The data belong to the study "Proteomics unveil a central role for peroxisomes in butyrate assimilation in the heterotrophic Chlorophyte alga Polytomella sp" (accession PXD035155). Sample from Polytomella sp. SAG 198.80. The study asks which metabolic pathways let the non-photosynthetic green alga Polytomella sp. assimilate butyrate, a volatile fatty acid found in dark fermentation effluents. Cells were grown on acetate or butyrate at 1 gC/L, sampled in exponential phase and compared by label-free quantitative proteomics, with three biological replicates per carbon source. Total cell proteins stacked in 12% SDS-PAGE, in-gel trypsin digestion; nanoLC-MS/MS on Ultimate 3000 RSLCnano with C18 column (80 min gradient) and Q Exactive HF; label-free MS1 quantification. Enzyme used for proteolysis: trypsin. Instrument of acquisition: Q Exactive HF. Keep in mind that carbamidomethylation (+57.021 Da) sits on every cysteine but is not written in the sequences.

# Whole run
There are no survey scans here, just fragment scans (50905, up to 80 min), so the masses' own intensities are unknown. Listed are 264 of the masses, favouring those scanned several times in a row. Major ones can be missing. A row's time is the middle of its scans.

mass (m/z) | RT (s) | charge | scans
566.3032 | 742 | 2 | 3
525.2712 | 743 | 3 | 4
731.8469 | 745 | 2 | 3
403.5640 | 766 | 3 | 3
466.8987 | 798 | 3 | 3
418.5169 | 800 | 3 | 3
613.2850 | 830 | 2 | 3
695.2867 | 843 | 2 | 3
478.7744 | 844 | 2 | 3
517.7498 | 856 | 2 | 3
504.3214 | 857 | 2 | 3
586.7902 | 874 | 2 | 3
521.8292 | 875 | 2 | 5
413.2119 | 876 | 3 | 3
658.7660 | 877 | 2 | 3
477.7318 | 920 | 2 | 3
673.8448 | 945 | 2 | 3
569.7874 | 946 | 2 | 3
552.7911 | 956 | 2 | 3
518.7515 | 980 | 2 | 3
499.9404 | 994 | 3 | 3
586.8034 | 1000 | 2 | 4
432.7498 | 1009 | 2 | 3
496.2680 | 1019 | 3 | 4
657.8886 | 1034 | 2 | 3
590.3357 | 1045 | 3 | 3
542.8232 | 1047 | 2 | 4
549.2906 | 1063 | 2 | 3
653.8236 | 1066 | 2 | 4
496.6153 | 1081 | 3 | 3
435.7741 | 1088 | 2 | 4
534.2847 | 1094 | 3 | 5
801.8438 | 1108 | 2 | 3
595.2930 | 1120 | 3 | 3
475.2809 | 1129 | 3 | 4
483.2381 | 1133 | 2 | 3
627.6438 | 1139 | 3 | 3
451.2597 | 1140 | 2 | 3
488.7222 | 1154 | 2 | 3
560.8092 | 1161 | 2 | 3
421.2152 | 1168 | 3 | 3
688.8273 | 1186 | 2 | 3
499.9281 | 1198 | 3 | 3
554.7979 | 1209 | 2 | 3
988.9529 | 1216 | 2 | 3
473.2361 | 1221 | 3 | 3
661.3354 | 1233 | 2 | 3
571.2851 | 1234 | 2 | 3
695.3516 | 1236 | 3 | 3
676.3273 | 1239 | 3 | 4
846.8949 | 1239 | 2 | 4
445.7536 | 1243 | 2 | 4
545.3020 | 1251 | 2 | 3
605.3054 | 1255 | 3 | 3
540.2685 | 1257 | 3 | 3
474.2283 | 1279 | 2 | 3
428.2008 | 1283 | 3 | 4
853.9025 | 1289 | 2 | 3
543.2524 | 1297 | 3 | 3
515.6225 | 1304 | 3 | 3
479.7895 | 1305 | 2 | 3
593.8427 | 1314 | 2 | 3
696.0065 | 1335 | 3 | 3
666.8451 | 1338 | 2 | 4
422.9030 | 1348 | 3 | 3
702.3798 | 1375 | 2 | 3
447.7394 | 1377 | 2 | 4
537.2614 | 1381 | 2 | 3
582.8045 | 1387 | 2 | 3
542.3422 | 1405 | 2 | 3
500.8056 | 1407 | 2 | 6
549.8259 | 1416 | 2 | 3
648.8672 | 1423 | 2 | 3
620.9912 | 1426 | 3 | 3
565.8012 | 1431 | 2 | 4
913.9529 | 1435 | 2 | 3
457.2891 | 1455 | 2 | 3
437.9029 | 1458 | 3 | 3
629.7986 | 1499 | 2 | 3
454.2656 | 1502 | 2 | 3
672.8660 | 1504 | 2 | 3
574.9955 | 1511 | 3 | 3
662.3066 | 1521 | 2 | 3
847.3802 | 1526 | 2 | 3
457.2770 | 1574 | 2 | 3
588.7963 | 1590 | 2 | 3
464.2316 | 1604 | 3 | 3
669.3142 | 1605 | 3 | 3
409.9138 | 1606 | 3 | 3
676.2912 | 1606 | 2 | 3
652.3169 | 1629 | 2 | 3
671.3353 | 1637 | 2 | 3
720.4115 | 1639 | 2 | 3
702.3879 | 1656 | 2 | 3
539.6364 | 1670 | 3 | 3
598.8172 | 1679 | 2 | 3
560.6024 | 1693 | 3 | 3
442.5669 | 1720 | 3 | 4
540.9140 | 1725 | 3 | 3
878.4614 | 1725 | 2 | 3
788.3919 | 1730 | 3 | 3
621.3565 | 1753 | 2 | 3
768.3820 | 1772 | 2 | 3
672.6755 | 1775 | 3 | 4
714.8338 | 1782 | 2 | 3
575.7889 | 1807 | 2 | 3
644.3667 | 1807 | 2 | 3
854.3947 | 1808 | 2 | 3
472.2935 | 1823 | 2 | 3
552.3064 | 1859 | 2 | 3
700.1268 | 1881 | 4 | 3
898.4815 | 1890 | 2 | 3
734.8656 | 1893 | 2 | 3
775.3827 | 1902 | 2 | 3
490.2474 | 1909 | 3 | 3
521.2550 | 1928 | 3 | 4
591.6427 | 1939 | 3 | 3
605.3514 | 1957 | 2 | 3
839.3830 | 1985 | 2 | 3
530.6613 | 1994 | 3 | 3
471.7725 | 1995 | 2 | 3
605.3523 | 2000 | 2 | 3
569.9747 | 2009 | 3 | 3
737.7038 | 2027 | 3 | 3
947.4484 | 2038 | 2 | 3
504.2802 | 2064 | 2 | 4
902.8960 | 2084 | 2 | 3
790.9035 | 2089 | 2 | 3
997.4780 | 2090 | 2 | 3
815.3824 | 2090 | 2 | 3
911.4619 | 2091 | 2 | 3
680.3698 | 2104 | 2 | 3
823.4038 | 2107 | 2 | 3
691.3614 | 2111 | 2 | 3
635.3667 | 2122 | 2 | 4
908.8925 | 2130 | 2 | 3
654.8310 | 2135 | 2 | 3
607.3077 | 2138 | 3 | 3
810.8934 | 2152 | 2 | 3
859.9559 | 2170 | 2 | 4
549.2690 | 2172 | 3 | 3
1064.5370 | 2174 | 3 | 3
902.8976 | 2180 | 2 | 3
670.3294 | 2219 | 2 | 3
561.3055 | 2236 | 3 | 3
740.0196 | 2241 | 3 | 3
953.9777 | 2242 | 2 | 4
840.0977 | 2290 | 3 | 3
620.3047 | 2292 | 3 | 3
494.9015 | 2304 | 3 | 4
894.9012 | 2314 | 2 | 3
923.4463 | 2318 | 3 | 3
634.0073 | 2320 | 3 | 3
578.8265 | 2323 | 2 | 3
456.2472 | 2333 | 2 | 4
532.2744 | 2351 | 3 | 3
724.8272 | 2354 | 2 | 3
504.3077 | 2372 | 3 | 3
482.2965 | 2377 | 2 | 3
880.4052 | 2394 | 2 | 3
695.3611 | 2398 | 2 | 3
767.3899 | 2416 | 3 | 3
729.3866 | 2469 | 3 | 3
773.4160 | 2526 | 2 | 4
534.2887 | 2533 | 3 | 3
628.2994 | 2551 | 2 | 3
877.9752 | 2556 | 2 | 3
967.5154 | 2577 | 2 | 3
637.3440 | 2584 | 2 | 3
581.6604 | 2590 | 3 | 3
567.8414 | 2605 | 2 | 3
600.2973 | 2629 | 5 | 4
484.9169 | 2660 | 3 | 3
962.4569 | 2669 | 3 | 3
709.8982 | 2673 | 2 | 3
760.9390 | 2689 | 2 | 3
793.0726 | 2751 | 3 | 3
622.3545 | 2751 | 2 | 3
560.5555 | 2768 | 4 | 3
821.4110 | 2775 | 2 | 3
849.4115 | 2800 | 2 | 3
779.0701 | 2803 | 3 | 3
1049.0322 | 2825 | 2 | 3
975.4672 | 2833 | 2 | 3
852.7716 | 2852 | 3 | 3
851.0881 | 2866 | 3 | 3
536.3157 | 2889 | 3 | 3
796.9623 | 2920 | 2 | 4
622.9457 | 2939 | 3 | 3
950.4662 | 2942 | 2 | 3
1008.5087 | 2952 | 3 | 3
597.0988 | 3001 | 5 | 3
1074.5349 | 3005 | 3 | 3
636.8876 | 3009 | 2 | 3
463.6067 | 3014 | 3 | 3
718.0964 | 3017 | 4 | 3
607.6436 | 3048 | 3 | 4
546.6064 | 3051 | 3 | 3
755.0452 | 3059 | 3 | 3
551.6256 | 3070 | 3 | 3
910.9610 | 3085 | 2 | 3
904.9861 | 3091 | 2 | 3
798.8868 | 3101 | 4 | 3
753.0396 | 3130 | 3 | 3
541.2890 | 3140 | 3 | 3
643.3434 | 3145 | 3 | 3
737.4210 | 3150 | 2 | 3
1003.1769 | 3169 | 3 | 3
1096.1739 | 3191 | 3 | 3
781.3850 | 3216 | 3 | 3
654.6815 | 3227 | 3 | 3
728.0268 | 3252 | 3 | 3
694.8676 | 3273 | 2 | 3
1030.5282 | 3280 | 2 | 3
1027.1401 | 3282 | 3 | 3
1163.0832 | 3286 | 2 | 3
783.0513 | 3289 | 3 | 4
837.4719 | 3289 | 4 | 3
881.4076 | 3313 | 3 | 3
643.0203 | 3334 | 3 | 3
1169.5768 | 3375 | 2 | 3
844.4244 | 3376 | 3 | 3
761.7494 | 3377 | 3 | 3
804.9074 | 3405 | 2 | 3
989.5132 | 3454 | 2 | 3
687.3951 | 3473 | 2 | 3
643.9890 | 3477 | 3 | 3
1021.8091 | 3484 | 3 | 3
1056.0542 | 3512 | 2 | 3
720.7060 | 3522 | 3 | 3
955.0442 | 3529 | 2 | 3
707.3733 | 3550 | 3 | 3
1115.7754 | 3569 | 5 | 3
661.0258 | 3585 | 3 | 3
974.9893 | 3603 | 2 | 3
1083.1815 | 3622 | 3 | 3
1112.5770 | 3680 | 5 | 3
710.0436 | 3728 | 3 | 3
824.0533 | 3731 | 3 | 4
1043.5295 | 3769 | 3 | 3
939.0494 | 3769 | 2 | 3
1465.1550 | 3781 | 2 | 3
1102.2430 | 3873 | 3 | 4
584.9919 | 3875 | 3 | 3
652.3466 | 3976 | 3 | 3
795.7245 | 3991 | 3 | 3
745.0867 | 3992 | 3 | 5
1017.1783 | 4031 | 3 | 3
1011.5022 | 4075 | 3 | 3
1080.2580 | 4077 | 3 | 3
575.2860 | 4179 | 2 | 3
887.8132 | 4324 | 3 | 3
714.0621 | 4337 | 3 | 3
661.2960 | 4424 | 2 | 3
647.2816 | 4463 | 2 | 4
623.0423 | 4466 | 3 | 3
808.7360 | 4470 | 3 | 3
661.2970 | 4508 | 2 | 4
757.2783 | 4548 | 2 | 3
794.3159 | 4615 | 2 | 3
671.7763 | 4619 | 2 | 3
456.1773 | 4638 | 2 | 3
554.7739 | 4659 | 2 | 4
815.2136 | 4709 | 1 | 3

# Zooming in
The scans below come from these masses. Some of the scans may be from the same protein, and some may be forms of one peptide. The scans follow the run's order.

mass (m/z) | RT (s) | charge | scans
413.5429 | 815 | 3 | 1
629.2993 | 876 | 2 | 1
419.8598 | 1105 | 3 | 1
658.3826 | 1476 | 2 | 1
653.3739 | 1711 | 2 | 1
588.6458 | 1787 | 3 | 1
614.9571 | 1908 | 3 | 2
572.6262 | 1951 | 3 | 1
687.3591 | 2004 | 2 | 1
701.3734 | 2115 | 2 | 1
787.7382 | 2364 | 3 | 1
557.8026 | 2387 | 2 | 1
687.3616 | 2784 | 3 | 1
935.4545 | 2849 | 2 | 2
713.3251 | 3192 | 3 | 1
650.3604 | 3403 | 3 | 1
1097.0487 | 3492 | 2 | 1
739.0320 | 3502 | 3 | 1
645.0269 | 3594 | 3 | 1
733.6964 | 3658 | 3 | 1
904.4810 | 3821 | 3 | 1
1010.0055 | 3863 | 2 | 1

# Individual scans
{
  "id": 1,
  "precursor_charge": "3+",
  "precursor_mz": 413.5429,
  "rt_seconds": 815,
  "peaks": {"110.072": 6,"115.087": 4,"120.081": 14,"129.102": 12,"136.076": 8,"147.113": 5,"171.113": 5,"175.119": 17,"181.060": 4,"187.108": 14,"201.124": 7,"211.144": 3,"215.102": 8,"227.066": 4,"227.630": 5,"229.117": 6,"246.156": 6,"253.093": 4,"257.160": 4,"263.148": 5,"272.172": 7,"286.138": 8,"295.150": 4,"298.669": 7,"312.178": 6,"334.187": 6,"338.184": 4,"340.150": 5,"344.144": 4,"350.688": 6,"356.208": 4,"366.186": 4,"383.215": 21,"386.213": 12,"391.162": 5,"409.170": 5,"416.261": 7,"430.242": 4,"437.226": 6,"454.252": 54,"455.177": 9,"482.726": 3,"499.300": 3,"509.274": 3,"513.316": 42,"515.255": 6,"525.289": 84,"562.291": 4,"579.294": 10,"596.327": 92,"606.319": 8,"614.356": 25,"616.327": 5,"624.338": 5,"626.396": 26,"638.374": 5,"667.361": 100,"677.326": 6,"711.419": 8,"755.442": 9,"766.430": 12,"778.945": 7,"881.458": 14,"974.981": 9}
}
Assignment: EDLDVAAAAAHR
Confidence in the match: 99%
Not ruled out: none close
Source protein: Uncharacterized protein (PPAR00522_LOCUS6061, A0A7S0UVM6, Polytomella parva)
Explained peaks:
110.072 → H immonium
171.113 → internal-VA
175.119 → y1
187.108 → internal-DV-28
201.124 → internal-DL-28
215.102 → internal-DV
227.066 → b2-18
227.630 → y4(2+)
229.117 → internal-DL
263.148 → y5(2+)
286.138 → internal-DVA
295.150 → y2-17
298.669 → y6(2+)
312.178 → y2
334.187 → y7(2+)
340.150 → b3-18
344.144 → internal-DLD
366.186 → y3-17
383.215 → y3
437.226 → y4-17
454.252 → y4
455.177 → b4-18
525.289 → y5
579.294 → y6-17
596.327 → y6
667.361 → y7
766.430 → y8
881.458 → y9

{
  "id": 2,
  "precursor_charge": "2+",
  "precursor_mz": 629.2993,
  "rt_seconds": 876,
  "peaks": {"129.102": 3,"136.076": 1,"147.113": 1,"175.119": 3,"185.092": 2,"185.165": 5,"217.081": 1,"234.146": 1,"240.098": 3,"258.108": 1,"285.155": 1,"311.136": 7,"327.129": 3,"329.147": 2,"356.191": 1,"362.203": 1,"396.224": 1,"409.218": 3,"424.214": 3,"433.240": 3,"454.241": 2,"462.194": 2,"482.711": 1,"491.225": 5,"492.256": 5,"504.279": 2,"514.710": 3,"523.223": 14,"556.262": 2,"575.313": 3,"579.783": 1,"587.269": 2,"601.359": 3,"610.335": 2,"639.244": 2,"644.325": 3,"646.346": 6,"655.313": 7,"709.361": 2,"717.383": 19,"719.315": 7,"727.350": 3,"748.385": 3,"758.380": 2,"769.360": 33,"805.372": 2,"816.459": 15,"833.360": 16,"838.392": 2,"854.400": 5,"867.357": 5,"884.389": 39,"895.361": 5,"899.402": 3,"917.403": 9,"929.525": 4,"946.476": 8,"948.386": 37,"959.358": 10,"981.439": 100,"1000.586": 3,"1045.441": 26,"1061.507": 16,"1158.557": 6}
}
Assignment: IVPDNYM[+15.9949]YAR
Confidence in the match: 99%
Not ruled out: none close
Source protein: Nucleolar protein 56 (PPAR00522_LOCUS3301, A0A7S0YB79, Polytomella parva)
Explained peaks:
136.076 → Y immonium
175.119 → y1
185.165 → a2
327.129 → internal-PDN
409.218 → y3
491.225 → y8-64(2+)
492.256 → y4-64
514.710 → y8-17(2+)
523.223 → y8(2+)
719.315 → y5
769.360 → y6-64
833.360 → y6
884.389 → y7-64
948.386 → y7
981.439 → y8-64
1045.441 → y8

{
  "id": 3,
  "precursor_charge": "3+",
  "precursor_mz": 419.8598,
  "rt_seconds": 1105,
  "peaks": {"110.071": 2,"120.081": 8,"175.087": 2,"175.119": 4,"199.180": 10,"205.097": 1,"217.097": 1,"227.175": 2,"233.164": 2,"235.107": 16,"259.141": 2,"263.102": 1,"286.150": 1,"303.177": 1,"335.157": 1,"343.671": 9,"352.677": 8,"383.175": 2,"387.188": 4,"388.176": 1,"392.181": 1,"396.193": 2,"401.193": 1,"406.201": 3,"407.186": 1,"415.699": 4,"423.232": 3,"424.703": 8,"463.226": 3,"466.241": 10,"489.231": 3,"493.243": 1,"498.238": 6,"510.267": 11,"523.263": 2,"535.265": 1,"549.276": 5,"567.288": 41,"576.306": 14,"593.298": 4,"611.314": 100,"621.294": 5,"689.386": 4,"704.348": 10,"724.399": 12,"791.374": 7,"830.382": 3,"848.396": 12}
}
Assignment: DFFGSHTYQR
Confidence in the match: 99%
Not ruled out: none close
Source protein: phosphogluconate dehydrogenase (NADP(+)-dependent, decarboxylating) (PPAR00522_LOCUS3815, A0A6U0UI60, Polytomella parva)
Explained peaks:
110.071 → H immonium
120.081 → F immonium
175.119 → y1
205.097 → internal-FG
235.107 → a2
263.102 → b2
286.150 → y2-17
303.177 → y2
343.671 → y5-18(2+)
352.677 → y5(2+)
387.188 → y6-18(2+)
396.193 → y6(2+)
415.699 → y7-18(2+)
424.703 → y7(2+)
466.241 → y3
489.231 → y8-18(2+)
498.238 → y8(2+)
549.276 → y4-18
567.288 → y4
704.348 → y5
791.374 → y6
830.382 → y7-18
848.396 → y7

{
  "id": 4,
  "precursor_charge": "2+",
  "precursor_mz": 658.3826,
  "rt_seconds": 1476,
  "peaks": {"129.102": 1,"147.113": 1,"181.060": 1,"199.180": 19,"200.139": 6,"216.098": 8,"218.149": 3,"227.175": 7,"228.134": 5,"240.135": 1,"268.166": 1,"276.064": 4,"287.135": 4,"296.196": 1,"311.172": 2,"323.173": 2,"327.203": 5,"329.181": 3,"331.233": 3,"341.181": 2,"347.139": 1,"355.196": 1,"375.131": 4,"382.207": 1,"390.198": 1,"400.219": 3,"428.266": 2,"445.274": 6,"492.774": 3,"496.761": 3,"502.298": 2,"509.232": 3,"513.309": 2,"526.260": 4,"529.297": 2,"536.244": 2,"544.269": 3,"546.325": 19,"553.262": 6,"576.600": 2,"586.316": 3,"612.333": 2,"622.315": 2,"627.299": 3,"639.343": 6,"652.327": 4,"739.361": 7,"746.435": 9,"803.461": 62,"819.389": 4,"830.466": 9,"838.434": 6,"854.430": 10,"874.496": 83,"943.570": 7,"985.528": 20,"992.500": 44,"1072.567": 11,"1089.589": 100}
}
Assignment: LISQAGSLTNLAK
Confidence in the match: 99%
Not ruled out: none close
Source protein: Nucleolar protein 56 (PPAR00522_LOCUS3301, A0A7S0YB79, Polytomella parva)
Explained peaks:
129.102 → y1-18
147.113 → y1
199.180 → a2
200.139 → y2-18
216.098 → internal-SQ
218.149 → y2
227.175 → b2
228.134 → internal-NL
287.135 → internal-SQA
296.196 → b3-18
311.172 → internal-ISQ-18
329.181 → internal-ISQ
331.233 → y3
400.219 → internal-ISQA
445.274 → y4
492.774 → y10-18(2+)
529.297 → y5-17
546.325 → y5
639.343 → b7-18
746.435 → y7
803.461 → y8
874.496 → y9
985.528 → b10
1072.567 → y11-17
1089.589 → y11

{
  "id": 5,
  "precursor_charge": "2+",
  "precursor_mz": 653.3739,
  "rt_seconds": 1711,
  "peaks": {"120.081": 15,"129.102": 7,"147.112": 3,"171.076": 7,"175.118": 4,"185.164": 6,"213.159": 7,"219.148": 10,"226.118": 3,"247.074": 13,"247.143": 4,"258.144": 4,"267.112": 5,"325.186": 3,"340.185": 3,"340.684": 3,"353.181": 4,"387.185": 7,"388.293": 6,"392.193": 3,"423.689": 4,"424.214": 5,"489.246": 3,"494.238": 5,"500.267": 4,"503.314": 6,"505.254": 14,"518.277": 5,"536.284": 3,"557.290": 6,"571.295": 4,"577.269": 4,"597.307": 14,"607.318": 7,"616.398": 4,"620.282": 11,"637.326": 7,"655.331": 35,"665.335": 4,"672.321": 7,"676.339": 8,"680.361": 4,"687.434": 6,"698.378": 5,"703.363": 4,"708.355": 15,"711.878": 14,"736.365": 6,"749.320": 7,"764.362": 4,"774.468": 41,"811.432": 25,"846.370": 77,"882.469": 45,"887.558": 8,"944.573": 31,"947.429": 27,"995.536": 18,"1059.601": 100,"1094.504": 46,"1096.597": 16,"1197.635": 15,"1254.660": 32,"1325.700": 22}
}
Assignment: FVDGISALDLKK
Confidence in the match: 99%
Not ruled out: none close
Source protein: Nucleolar protein 56 (PPAR00522_LOCUS3301, A0A7S0YB79, Polytomella parva)
Explained peaks:
120.081 → F immonium
129.102 → y1-18
147.112 → y1
219.148 → a2
247.143 → b2
258.144 → internal-GIS
387.185 → internal-SALD
388.293 → y3
503.314 → y4
616.398 → y5
687.434 → y6
774.468 → y7
887.558 → y8
944.573 → y9
1059.601 → y10

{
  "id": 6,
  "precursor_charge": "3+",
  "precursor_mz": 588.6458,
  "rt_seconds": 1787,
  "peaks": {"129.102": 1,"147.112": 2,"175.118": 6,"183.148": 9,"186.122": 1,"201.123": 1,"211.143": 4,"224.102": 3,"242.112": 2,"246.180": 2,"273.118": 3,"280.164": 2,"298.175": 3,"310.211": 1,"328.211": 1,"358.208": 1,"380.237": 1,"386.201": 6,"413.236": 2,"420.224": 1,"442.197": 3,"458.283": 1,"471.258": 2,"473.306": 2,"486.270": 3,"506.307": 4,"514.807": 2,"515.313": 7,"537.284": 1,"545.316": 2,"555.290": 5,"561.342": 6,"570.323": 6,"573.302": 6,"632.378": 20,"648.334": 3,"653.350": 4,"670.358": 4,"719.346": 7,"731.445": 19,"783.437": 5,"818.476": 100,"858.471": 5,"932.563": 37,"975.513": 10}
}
Assignment: unassigned

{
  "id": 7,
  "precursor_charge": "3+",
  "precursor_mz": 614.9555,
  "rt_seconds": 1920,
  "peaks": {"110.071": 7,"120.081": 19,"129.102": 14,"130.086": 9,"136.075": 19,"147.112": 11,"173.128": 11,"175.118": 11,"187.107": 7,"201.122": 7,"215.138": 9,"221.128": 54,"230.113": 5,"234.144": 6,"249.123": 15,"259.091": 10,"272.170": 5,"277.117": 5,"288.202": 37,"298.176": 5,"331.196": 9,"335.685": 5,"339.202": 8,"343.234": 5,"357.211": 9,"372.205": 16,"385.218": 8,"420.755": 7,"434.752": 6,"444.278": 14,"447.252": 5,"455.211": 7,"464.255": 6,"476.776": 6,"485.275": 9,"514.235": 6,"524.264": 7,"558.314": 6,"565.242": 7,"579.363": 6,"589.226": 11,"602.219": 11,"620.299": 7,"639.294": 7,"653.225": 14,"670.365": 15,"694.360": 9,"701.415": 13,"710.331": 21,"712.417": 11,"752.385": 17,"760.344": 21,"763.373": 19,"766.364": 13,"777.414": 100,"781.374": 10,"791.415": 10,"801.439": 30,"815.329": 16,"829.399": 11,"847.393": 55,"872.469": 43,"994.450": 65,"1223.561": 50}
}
Assignment: TFEEITQFHADDYVK
Confidence in the match: 99%
Not ruled out: none close
Source protein: histone deacetylase (PPAR00522_LOCUS11187, A0A7S0UYE8, Polytomella parva)
Explained peaks:
110.071 → H immonium
120.081 → F immonium
129.102 → y1-18
130.086 → y1-17
136.075 → Y immonium
147.112 → y1
221.128 → a2
249.123 → b2
514.235 → internal-TQFH
524.264 → y4
620.299 → b5
639.294 → y5
710.331 → y6
847.393 → y7
994.450 → y8
1223.561 → y10

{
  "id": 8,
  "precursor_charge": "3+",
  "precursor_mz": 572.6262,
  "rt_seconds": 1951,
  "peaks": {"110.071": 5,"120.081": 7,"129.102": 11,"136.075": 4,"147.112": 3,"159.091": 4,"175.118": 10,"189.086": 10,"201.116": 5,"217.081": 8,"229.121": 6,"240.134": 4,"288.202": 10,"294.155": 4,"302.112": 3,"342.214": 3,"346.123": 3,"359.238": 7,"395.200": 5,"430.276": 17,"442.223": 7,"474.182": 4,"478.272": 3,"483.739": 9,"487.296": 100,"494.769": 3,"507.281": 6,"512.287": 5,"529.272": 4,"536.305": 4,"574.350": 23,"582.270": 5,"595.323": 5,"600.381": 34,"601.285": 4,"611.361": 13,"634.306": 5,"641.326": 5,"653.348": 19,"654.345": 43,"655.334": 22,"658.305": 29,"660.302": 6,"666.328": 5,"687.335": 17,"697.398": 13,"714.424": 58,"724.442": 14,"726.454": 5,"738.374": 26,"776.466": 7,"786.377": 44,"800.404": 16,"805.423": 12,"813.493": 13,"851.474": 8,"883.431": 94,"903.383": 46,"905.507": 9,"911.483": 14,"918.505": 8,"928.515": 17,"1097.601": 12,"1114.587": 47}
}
Assignment: SEEQKWDVNLGALAR
Confidence in the match: 98%
Not ruled out: none close
Source protein: phosphogluconate dehydrogenase (NADP(+)-dependent, decarboxylating) (PPAR00522_LOCUS3815, A0A6U0UI60, Polytomella parva)
Explained peaks:
159.091 → W immonium
175.118 → y1
189.086 → a2
217.081 → b2
302.112 → internal-WD
342.214 → y3-17
346.123 → b3
359.238 → y3
430.276 → y4
474.182 → b4
487.296 → y5
529.272 → internal-KWDV
600.381 → y6
697.398 → y7-17
714.424 → y7
813.493 → y8
903.383 → b7
911.483 → y9-17
928.515 → y9
1114.587 → y10

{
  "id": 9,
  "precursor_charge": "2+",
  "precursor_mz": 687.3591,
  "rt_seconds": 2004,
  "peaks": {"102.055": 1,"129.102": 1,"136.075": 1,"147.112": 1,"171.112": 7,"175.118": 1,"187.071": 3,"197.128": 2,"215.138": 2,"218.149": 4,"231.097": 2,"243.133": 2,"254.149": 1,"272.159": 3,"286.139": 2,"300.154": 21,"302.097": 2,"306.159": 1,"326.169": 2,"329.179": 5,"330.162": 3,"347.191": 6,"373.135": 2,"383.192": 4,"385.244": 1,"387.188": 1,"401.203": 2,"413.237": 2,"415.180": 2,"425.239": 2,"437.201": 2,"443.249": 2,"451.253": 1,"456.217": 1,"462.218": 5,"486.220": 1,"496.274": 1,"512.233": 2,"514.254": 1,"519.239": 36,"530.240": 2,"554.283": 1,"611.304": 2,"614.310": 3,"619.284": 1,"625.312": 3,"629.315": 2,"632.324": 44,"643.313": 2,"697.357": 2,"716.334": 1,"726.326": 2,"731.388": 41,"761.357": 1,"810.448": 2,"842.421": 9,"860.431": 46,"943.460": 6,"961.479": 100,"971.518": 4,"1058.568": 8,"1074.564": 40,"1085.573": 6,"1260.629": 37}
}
Assignment: LGELTEVLGDEAK
Confidence in the match: 99%
Not ruled out: none close
Source protein: Nucleolar protein 56 (PPAR00522_LOCUS3301, A0A7S0YB79, Polytomella parva)
Explained peaks:
102.055 → E immonium
129.102 → y1-18
147.112 → y1
171.112 → b2
187.071 → internal-GE
197.128 → internal-LT-18
215.138 → internal-LT
218.149 → y2
231.097 → internal-TE
243.133 → internal-EL
272.159 → a3
286.139 → internal-LGD
300.154 → b3
302.097 → internal-GDE
329.179 → y3-18
330.162 → y3-17
347.191 → y3
373.135 → internal-GDEA
385.244 → a4
401.203 → internal-GELT
413.237 → b4
415.180 → internal-LGDE
443.249 → internal-LTEV
462.218 → y4
496.274 → b5-18
519.239 → y5
614.310 → y6-18
625.312 → b6-18
632.324 → y6
731.388 → y7
842.421 → y8-18
860.431 → y8
961.479 → y9
1074.564 → y10
1260.629 → y12

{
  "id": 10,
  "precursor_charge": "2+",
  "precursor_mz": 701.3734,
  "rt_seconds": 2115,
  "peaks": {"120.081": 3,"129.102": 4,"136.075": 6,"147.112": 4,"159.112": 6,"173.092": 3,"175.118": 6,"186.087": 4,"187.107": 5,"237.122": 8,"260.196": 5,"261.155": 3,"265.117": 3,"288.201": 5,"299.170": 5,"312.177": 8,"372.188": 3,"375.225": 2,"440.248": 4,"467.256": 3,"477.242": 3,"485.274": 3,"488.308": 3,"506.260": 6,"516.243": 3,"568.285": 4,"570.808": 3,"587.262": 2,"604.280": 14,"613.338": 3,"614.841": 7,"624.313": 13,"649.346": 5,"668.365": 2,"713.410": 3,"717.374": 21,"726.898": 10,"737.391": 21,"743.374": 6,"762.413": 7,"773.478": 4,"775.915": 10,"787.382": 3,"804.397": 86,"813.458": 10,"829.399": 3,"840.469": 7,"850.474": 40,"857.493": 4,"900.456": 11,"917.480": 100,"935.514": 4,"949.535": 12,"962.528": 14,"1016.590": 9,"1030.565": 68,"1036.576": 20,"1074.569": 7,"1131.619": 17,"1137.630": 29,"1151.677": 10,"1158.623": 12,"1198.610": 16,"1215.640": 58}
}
Assignment: TYTSVILFTSNR
Confidence in the match: 99%
Not ruled out: none close
Source protein: Uncharacterized protein (PPAR00522_LOCUS20967, A0A7S0YS80, Polytomella parva)
Explained peaks:
120.081 → F immonium
136.075 → Y immonium
175.118 → y1
237.122 → a2
265.117 → b2
477.242 → y4
624.313 → y5
737.391 → y6
850.474 → y7
949.535 → y8
1036.576 → y9
1137.630 → y10

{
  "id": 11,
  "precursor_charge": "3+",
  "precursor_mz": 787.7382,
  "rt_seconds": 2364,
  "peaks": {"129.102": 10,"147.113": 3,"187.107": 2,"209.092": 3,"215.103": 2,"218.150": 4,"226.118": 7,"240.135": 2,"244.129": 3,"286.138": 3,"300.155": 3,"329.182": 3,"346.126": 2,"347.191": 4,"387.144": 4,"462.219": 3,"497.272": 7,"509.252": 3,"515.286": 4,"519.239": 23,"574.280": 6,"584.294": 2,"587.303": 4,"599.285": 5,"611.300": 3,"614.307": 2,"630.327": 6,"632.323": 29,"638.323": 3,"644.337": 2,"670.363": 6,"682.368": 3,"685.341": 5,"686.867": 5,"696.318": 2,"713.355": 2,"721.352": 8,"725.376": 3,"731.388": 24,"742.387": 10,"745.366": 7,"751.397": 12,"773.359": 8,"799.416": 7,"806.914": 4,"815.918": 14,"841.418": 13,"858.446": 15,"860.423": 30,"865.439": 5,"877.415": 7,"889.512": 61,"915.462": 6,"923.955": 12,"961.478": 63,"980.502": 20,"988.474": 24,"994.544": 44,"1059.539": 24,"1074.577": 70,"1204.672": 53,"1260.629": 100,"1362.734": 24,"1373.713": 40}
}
Against scan 9, this peptide measures about 987.49 Da heavier. Recurring here: scan 9's y4, y5, y6, y7, y8, y9, y10 and y12.
Assignment: DKGTLSEEKLGELTEVLGDEAK
Confidence in the match: 99%
Not ruled out: none close
Source protein: Nucleolar protein 56 (PPAR00522_LOCUS3301, A0A7S0YB79, Polytomella parva)
Explained peaks:
129.102 → y1-18
147.113 → y1
218.150 → y2
226.118 → b2-18
244.129 → b2
286.138 → internal-LGD
300.155 → internal-LGE
329.182 → y3-18
346.126 → internal-SEE
347.191 → y3
462.219 → y4
497.272 → b5-18
515.286 → b5
519.239 → y5
584.294 → b6-18
614.307 → y6-18
632.323 → y6
644.337 → b12(2+)
713.355 → b7-18
731.388 → y7
742.387 → b14-18(2+)
751.397 → b14(2+)
806.914 → b15-18(2+)
815.918 → b15(2+)
860.423 → y8
865.439 → b16(2+)
915.462 → y17-17(2+)
923.955 → y17(2+)
961.478 → y9
980.502 → y18(2+)
1059.539 → y20(2+)
1074.577 → y10
1260.629 → y12
1373.713 → y13

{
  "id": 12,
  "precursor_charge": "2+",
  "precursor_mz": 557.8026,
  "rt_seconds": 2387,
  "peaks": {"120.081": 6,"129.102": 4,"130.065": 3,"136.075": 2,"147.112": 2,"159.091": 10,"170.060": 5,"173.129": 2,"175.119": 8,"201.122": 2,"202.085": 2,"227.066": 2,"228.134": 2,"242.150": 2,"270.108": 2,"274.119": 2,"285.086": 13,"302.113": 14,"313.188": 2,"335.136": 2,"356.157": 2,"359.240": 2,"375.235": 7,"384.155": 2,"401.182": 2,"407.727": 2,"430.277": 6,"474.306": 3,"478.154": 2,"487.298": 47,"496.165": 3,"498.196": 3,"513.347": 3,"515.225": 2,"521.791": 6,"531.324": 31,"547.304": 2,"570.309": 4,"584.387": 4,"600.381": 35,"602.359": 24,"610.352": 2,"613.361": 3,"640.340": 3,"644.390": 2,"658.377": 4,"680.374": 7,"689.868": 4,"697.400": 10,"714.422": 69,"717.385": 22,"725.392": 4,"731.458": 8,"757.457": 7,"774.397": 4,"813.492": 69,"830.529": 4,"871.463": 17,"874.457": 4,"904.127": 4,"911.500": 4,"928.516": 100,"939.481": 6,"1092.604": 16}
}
Relative to scan 8, this peptide measures about 601.27 Da lighter. The peaks in common include that scan's y1, y3, y4, y5, y6, y7, y8 and y9. Moved by the same mass: that scan's b7 to 302.113 (b2 here).
Assignment: WDVNLGALAR
Confidence in the match: 99%
Not ruled out: none close
Source protein: phosphogluconate dehydrogenase (NADP(+)-dependent, decarboxylating) (PPAR00522_LOCUS3815, A0A6U0UI60, Polytomella parva)
Explained peaks:
159.091 → W immonium
175.119 → y1
228.134 → internal-NL
242.150 → internal-LGA
274.119 → a2
302.113 → b2
313.188 → internal-GALA
359.240 → y3
401.182 → b3
430.277 → y4
487.298 → y5
498.196 → b4-17
515.225 → b4
600.381 → y6
697.400 → y7-17
714.422 → y7
813.492 → y8
911.500 → y9-17
928.516 → y9
Probably co-isolated: VPPTLKPEHAAPLLCAGVTVFAPLKR (5+, m/z 557.32): y4 513.347, y5 584.387, y6 731.458, y7 830.529

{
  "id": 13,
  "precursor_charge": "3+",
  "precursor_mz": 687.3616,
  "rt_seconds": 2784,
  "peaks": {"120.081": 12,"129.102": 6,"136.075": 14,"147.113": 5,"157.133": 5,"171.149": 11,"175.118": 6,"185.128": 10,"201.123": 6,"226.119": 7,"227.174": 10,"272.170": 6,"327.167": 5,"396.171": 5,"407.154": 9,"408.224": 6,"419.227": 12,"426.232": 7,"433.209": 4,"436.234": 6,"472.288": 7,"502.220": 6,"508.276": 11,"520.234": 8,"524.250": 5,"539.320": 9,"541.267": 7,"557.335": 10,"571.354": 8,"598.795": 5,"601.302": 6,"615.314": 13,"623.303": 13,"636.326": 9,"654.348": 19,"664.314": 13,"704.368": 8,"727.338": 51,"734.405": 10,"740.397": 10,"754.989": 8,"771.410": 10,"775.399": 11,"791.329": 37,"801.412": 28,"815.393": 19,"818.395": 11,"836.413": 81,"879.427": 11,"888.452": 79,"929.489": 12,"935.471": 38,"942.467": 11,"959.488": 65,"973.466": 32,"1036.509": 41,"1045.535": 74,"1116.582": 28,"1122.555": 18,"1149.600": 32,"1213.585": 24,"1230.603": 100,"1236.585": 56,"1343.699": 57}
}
Assignment: IATPQTVLNYASFLQEHK
Confidence in the match: 99%
Not ruled out: none close
Source protein: Pre-mRNA-splicing factor Syf1/CRNKL1-like C-terminal HAT-repeats domain-containing protein (PPAR00522_LOCUS18605, A0A7S0VD53, Polytomella parva)
Explained peaks:
120.081 → F immonium
129.102 → y1-18
136.075 → Y immonium
147.113 → y1
157.133 → a2
185.128 → b2
419.227 → internal-ASFL
426.232 → internal-PQTV
524.250 → y4-17
541.267 → y4
654.348 → y5
775.399 → y13(2+)
801.412 → y6
879.427 → y15-17(2+)
888.452 → y7
929.489 → y16-18(2+)
942.467 → y8-17
959.488 → y8
1122.555 → y9
1236.585 → y10

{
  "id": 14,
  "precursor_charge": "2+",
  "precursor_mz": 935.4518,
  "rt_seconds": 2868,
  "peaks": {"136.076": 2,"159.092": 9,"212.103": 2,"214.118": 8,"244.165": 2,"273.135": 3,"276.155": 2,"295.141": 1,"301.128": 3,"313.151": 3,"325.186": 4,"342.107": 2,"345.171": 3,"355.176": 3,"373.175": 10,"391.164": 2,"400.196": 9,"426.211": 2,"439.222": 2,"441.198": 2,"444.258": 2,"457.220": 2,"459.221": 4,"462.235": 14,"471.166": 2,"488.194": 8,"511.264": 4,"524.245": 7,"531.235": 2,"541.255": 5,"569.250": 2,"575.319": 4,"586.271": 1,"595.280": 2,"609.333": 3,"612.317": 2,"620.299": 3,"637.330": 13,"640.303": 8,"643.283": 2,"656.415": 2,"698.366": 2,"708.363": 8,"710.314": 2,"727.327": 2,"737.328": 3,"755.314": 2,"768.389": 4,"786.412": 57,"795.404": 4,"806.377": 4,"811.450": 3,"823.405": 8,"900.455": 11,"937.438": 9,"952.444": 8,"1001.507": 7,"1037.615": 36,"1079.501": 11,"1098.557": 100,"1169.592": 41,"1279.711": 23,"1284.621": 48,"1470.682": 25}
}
Assignment: VNWWDAPTNPNIWEK
Confidence in the match: 99%
Not ruled out: none close
Source protein: Uncharacterized protein (PPAR00522_LOCUS19260, A0A7S0VMZ5, Polytomella parva)
Explained peaks:
159.092 → W immonium
212.103 → internal-NP
214.118 → b2
273.135 → internal-NW-28
276.155 → y2
295.141 → internal-PTN-18
301.128 → internal-NW
313.151 → internal-PTN
325.186 → internal-PNI
400.196 → b3
462.235 → y3
488.194 → internal-WWD
511.264 → internal-PNIW
524.245 → internal-PTNPN
569.250 → b4-17
575.319 → y4
586.271 → b4
637.330 → internal-PTNPNI
640.303 → internal-PNIWE
755.314 → b6-17
786.412 → y6
900.455 → y7
1001.507 → y8
1098.557 → y9
1169.592 → y10
1284.621 → y11
1470.682 → y12

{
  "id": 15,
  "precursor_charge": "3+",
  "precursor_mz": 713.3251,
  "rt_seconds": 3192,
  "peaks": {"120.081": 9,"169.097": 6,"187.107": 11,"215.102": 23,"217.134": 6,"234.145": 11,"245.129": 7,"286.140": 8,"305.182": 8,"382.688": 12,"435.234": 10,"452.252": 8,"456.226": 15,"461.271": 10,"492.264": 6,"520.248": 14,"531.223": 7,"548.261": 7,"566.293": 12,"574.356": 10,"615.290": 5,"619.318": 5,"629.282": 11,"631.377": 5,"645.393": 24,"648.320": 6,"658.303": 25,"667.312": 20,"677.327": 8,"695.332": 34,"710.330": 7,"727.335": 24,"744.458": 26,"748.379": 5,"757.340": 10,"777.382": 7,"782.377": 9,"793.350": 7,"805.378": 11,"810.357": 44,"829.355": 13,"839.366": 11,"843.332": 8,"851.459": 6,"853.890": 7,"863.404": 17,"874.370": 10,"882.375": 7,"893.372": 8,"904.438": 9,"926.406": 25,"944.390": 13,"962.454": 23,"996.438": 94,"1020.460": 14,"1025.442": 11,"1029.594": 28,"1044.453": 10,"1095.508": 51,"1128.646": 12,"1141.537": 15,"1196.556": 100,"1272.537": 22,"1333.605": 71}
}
Assignment: VDAEGWFHTVWDENFASK
Confidence in the match: 99%
Not ruled out: none close
Source protein: phosphogluconate dehydrogenase (NADP(+)-dependent, decarboxylating) (PPAR00522_LOCUS3815, A0A6U0UI60, Polytomella parva)
Explained peaks:
120.081 → F immonium
187.107 → a2
215.102 → b2
234.145 → y2
286.140 → b3
305.182 → y3
452.252 → y4
548.261 → y9(2+)
566.293 → y5
658.303 → y11-18(2+)
667.312 → y11(2+)
677.327 → y6-18
695.332 → y6
810.357 → y7
853.890 → y14-17(2+)
944.390 → b16-17(2+)
996.438 → y8
1025.442 → b9-18
1095.508 → y9
1196.556 → y10
1333.605 → y11
Probably co-isolated: FPFVPGHEVVGEVVAIGASVK (3+, m/z 713.39): b2 245.129, y5 461.271, y6 574.356, y7 645.393, y8 744.458, y11 1029.594

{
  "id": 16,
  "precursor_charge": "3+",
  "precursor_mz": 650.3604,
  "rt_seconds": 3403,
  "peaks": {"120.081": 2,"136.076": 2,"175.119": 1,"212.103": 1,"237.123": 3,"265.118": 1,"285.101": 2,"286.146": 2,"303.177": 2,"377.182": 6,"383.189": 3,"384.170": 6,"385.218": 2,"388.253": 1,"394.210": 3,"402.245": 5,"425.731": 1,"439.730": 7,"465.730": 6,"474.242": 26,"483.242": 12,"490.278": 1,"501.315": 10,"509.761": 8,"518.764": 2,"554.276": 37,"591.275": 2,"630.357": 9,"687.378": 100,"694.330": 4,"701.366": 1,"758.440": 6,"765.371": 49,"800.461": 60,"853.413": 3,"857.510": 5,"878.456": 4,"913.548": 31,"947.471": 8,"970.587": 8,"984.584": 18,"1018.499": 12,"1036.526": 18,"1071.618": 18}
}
Assignment: M[+15.9949]HVVAPNLSALIGEVVGAR
Confidence in the match: 99%
Not ruled out: none close
Source protein: Nucleolar protein 56 (PPAR00522_LOCUS3301, A0A7S0YB79, Polytomella parva)
Explained peaks:
175.119 → y1
212.103 → internal-PN
285.101 → b2
303.177 → y3
383.189 → b7(2+)
384.170 → b3
385.218 → y4-17
402.245 → y4
439.730 → b8(2+)
474.242 → b9-18(2+)
483.242 → b4
490.278 → b5-64
501.315 → y5
509.761 → b10-18(2+)
518.764 → b10(2+)
554.276 → b5
630.357 → y6
687.378 → y7
765.371 → b7
800.461 → y8
878.456 → b8
913.548 → y9
947.471 → b9-18
984.584 → y10
1036.526 → b10
1071.618 → y11
Probably co-isolated: TYVGPMTPELVEQILQK (3+, m/z 649.35): b2 265.118, y3 388.253, y6 758.440, y7 857.510, y8 970.587

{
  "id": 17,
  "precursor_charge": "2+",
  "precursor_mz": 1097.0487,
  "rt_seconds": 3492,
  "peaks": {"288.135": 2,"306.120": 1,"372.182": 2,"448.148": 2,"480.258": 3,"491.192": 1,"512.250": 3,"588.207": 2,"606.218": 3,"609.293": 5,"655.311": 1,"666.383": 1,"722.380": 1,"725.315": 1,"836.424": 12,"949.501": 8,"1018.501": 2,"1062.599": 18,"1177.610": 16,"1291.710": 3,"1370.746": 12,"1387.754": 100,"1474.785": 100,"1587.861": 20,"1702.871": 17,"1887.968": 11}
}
Assignment: ASM[+15.9949]GQDISPIDLINIESFAR
Confidence in the match: 99%
Not ruled out: none close
Source protein: Nucleolar protein 56 (PPAR00522_LOCUS3301, A0A7S0YB79, Polytomella parva)
Explained peaks:
448.148 → internal-M[+15.9949]GQD
480.258 → y4
491.192 → b5
588.207 → b6-18
606.218 → b6
609.293 → y5
666.383 → internal-PIDLIN
722.380 → y6
836.424 → y7
949.501 → y8
1062.599 → y9
1177.610 → y10
1370.746 → y12-17
1387.754 → y12
1474.785 → y13
1587.861 → y14
1702.871 → y15
1887.968 → y17

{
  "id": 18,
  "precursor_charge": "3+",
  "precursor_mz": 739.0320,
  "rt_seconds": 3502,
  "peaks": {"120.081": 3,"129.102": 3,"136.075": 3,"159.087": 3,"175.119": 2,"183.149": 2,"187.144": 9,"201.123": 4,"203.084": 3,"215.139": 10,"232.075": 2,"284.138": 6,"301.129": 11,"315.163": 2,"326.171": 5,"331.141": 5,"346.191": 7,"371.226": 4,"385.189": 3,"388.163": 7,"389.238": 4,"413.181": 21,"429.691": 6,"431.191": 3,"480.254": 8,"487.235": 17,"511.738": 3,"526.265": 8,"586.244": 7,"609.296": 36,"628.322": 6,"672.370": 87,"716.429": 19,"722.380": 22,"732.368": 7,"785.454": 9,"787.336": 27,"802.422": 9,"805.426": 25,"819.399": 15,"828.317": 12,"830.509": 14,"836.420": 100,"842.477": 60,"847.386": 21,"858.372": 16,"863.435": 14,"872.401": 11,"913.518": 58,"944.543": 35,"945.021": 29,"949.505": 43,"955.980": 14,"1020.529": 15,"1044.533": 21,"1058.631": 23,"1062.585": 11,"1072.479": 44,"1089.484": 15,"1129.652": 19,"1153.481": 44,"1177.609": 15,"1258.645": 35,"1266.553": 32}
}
Assignment: ASM[+15.9949]GQDISPIDLINIESFAR and a sodium ion in place of a proton (+21.982 Da), position not fixed by the fragments
Confidence in the match: 40%
Not ruled out: none close
Source protein: Nucleolar protein 56 (PPAR00522_LOCUS3301, A0A7S0YB79, Polytomella parva), if the peptide is right
Explained peaks:
120.081 → F immonium
175.119 → y1
326.171 → internal-PID
480.254 → y4
609.296 → y5
722.380 → y6
819.399 → y7-17
828.317 → b8
836.420 → y7
949.505 → y8
1062.585 → y9
1089.484 → b11-64
1153.481 → b11
1177.609 → y10
1266.553 → b12

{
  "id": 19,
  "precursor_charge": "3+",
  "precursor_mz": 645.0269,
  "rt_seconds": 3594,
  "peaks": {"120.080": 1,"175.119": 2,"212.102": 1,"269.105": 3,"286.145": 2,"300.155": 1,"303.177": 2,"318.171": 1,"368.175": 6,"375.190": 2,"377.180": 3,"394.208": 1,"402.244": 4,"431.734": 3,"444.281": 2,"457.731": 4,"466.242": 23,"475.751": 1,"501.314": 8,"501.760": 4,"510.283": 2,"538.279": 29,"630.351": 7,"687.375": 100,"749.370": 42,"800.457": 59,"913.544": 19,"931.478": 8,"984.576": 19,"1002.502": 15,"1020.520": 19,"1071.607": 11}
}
Relative to scan 16, the neutral mass is about 16.00 Da lighter. Recurring here: that scan's y4, y5, y6, y7, y8, y9, y10 and y11. Shifted by that mass, divided by the ion's charge: scan 16's b2 to 269.105, b3 to 368.175, b5 to 538.279, b7 to 749.370, b7(2+) to 375.190.
Assignment: MHVVAPNLSALIGEVVGAR
Confidence in the match: 99%
Not ruled out: none close
Source protein: Nucleolar protein 56 (PPAR00522_LOCUS3301, A0A7S0YB79, Polytomella parva)
Explained peaks:
175.119 → y1
212.102 → internal-PN
269.105 → b2
300.155 → internal-IGE
303.177 → y3
318.171 → b6(2+)
368.175 → b3
375.190 → b7(2+)
402.244 → y4
431.734 → b8(2+)
466.242 → b9-18(2+)
501.314 → y5
501.760 → b10-18(2+)
510.283 → a5
538.279 → b5
630.351 → y6
687.375 → y7
749.370 → b7
800.457 → y8
913.544 → y9
931.478 → b9-18
984.576 → y10
1002.502 → b10-18
1020.520 → b10
1071.607 → y11

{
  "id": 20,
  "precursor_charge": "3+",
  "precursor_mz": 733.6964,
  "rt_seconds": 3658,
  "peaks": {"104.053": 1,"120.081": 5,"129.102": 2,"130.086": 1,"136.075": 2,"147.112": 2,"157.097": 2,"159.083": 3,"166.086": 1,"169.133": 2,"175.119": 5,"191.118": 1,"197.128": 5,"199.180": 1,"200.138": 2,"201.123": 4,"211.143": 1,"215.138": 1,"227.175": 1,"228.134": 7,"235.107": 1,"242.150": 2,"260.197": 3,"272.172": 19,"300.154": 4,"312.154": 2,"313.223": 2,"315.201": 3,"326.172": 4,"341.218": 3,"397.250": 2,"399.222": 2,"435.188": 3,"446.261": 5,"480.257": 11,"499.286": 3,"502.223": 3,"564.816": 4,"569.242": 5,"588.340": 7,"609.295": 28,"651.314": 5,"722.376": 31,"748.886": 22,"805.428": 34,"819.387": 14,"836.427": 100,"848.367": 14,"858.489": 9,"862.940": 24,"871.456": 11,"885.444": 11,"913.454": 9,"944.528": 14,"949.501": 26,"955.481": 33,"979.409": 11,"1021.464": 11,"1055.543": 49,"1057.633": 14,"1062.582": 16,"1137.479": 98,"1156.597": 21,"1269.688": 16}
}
Compared with scan 17, the neutral mass is about 5.98 Da heavier. Recurring here: that scan's y4, y5, y6, y7, y8 and y9.
Assignment: ASMGQDISPIDLINIESFAR + a sodium ion in place of a proton (+21.982 Da) (site open)
Confidence in the match: 90%
Not ruled out: none close
Source protein: Nucleolar protein 56 (PPAR00522_LOCUS3301, A0A7S0YB79, Polytomella parva)
Explained peaks:
104.053 → M immonium
120.081 → F immonium
175.119 → y1
199.180 → internal-LI-28
200.138 → internal-IN-28
201.123 → internal-IS
211.143 → internal-PI
227.175 → internal-LI
228.134 → internal-IN
235.107 → internal-SF
341.218 → internal-LIN
435.188 → internal-ESFA
480.257 → y4
609.295 → y5
722.376 → y6
748.886 → y13(2+)
805.428 → y14(2+)
819.387 → y7-17
836.427 → y7
862.940 → y15(2+)
949.501 → y8
955.481 → y17(2+)
1062.582 → y9
1137.479 → b11

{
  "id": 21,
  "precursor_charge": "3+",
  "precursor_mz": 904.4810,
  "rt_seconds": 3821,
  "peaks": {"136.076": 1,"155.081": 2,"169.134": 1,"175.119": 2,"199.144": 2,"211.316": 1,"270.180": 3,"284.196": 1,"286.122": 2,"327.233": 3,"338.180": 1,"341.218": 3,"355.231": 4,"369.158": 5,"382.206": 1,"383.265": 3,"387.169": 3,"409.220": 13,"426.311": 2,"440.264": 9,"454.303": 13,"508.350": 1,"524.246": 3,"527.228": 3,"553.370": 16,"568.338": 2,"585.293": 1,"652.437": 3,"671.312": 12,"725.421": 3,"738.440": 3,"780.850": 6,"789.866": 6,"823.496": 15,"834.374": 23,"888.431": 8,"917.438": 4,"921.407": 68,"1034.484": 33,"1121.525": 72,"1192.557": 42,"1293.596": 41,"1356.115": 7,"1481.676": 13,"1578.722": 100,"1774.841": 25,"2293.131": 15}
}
Assignment: VVALAVVNGLPVPGMTASLSYFDAYR at M+1
Confidence in the match: 98%
Not ruled out: none close
Source protein: phosphogluconate dehydrogenase (NADP(+)-dependent, decarboxylating) (PPAR00522_LOCUS3815, A0A6U0UI60, Polytomella parva)
Explained peaks:
136.076 → Y immonium
155.081 → internal-PG
175.119 → y1
199.144 → b2
270.180 → b3
284.196 → internal-VAL
286.122 → internal-PGM
338.180 → y2
355.231 → internal-VALA
382.206 → internal-NGLP
383.265 → b4
387.169 → internal-PGMT
409.220 → y3
454.303 → b5
524.246 → y4
553.370 → b6
652.437 → b7
671.312 → y5
780.850 → y14-18(2+)
789.866 → y14(2+)
823.496 → b9
834.374 → y6
921.407 → y7
1034.484 → y8
1121.525 → y9
1192.557 → y10
1293.596 → y11
1481.676 → y13
1578.722 → y14
1774.841 → y16

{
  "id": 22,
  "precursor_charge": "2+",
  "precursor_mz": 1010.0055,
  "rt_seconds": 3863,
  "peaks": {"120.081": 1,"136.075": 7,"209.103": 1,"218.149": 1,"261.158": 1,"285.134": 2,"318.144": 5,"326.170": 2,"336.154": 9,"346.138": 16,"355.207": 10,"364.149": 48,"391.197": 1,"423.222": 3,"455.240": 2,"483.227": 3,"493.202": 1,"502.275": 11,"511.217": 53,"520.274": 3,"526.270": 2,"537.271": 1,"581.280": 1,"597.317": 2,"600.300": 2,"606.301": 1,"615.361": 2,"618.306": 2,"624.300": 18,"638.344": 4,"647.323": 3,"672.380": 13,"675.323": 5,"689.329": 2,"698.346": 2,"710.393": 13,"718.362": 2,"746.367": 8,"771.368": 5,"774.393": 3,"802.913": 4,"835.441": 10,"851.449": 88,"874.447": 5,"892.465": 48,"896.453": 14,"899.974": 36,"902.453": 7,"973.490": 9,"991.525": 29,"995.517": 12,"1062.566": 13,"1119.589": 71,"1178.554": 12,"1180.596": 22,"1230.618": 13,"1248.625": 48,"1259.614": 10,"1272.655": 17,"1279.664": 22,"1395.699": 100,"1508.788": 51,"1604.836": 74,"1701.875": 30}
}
Assignment: [+42.0106]-GTYFLFEGAVGYGLFHAK
Confidence in the match: 99%
Not ruled out: none close
Source protein: Nucleolar protein 56 (PPAR00522_LOCUS3301, A0A7S0YB79, Polytomella parva)
Explained peaks:
120.081 → F immonium
136.075 → Y immonium
209.103 → internal-HA
218.149 → y2
261.158 → internal-FL
285.134 → internal-FH
336.154 → a3
346.138 → b3-18
355.207 → y3
364.149 → b3
391.197 → internal-AVGY
455.240 → internal-GLFH
493.202 → b4-18
502.275 → y4
511.217 → b4
537.271 → internal-FLFE
615.361 → y5
624.300 → b5
672.380 → y6
698.346 → y13(2+)
771.368 → b6
835.441 → y7
892.465 → y8
991.525 → y9
1062.566 → y10
1119.589 → y11
1230.618 → y12-18
1248.625 → y12
1395.699 → y13
1508.788 → y14

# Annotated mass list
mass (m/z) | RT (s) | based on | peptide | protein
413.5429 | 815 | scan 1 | EDLDVAAAAAHR | Uncharacterized protein (A0A7S0UVM6)
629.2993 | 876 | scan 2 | IVPDNYM[+15.9949]YAR | Nucleolar protein 56 (A0A7S0YB79)
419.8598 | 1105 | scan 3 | DFFGSHTYQR | phosphogluconate dehydrogenase (NADP(+)-dependent, decarboxylating) (A0A6U0UI60)
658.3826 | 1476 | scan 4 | LISQAGSLTNLAK | Nucleolar protein 56 (A0A7S0YB79)
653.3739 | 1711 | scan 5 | FVDGISALDLKK | Nucleolar protein 56 (A0A7S0YB79)
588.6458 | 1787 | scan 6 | unknown | -
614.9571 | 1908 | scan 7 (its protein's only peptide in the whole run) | TFEEITQFHADDYVK | histone deacetylase (A0A7S0UYE8) (rests on one peptide)
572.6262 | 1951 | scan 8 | SEEQKWDVNLGALAR | phosphogluconate dehydrogenase (NADP(+)-dependent, decarboxylating) (A0A6U0UI60)
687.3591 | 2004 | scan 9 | LGELTEVLGDEAK | Nucleolar protein 56 (A0A7S0YB79)
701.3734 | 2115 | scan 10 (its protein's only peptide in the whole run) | TYTSVILFTSNR | Uncharacterized protein (A0A7S0YS80) (rests on one peptide)
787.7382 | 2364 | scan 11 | DKGTLSEEKLGELTEVLGDEAK | Nucleolar protein 56 (A0A7S0YB79)
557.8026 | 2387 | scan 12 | WDVNLGALAR | phosphogluconate dehydrogenase (NADP(+)-dependent, decarboxylating) (A0A6U0UI60)
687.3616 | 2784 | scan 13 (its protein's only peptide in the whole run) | IATPQTVLNYASFLQEHK | Pre-mRNA-splicing factor Syf1/CRNKL1-like C-terminal HAT-repeats domain-containing protein (A0A7S0VD53) (rests on one peptide)
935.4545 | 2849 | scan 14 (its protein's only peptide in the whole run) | VNWWDAPTNPNIWEK | Uncharacterized protein (A0A7S0VMZ5) (rests on one peptide)
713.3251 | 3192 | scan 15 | VDAEGWFHTVWDENFASK | phosphogluconate dehydrogenase (NADP(+)-dependent, decarboxylating) (A0A6U0UI60)
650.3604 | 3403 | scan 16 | M[+15.9949]HVVAPNLSALIGEVVGAR | Nucleolar protein 56 (A0A7S0YB79)
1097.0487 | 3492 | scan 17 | ASM[+15.9949]GQDISPIDLINIESFAR | Nucleolar protein 56 (A0A7S0YB79)
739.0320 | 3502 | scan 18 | ASM[+15.9949]GQDISPIDLINIESFAR with a sodium ion in place of a proton (+21.982 Da); the site is not settled (only a guess) | Nucleolar protein 56 (A0A7S0YB79), if the peptide is right
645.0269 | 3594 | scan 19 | MHVVAPNLSALIGEVVGAR | Nucleolar protein 56 (A0A7S0YB79)
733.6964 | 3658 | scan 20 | ASMGQDISPIDLINIESFAR with a sodium ion in place of a proton (+21.982 Da) (unlocalised) | Nucleolar protein 56 (A0A7S0YB79)
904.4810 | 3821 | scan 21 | VVALAVVNGLPVPGMTASLSYFDAYR at M+1 | phosphogluconate dehydrogenase (NADP(+)-dependent, decarboxylating) (A0A6U0UI60)
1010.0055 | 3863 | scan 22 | [+42.0106]-GTYFLFEGAVGYGLFHAK | Nucleolar protein 56 (A0A7S0YB79)

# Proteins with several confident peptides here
- Scans 2, 4, 5, 9, 11, 16, 17, 19, 20 and 22: 8 peptides of Nucleolar protein 56 (PPAR00522_LOCUS3301, A0A7S0YB79, Polytomella parva). These scans cover residues 2-19, 135-146, 206-215, 222-243, 253-272 and 292-323 of its 478 residues. Scan 18 may belong here too.
- Scans 3, 8, 12, 15 and 21: 5 peptides of phosphogluconate dehydrogenase (NADP(+)-dependent, decarboxylating) (PPAR00522_LOCUS3815, A0A6U0UI60, Polytomella parva). These scans cover residues 50-64, 113-138 and 152-179 of its 189 residues.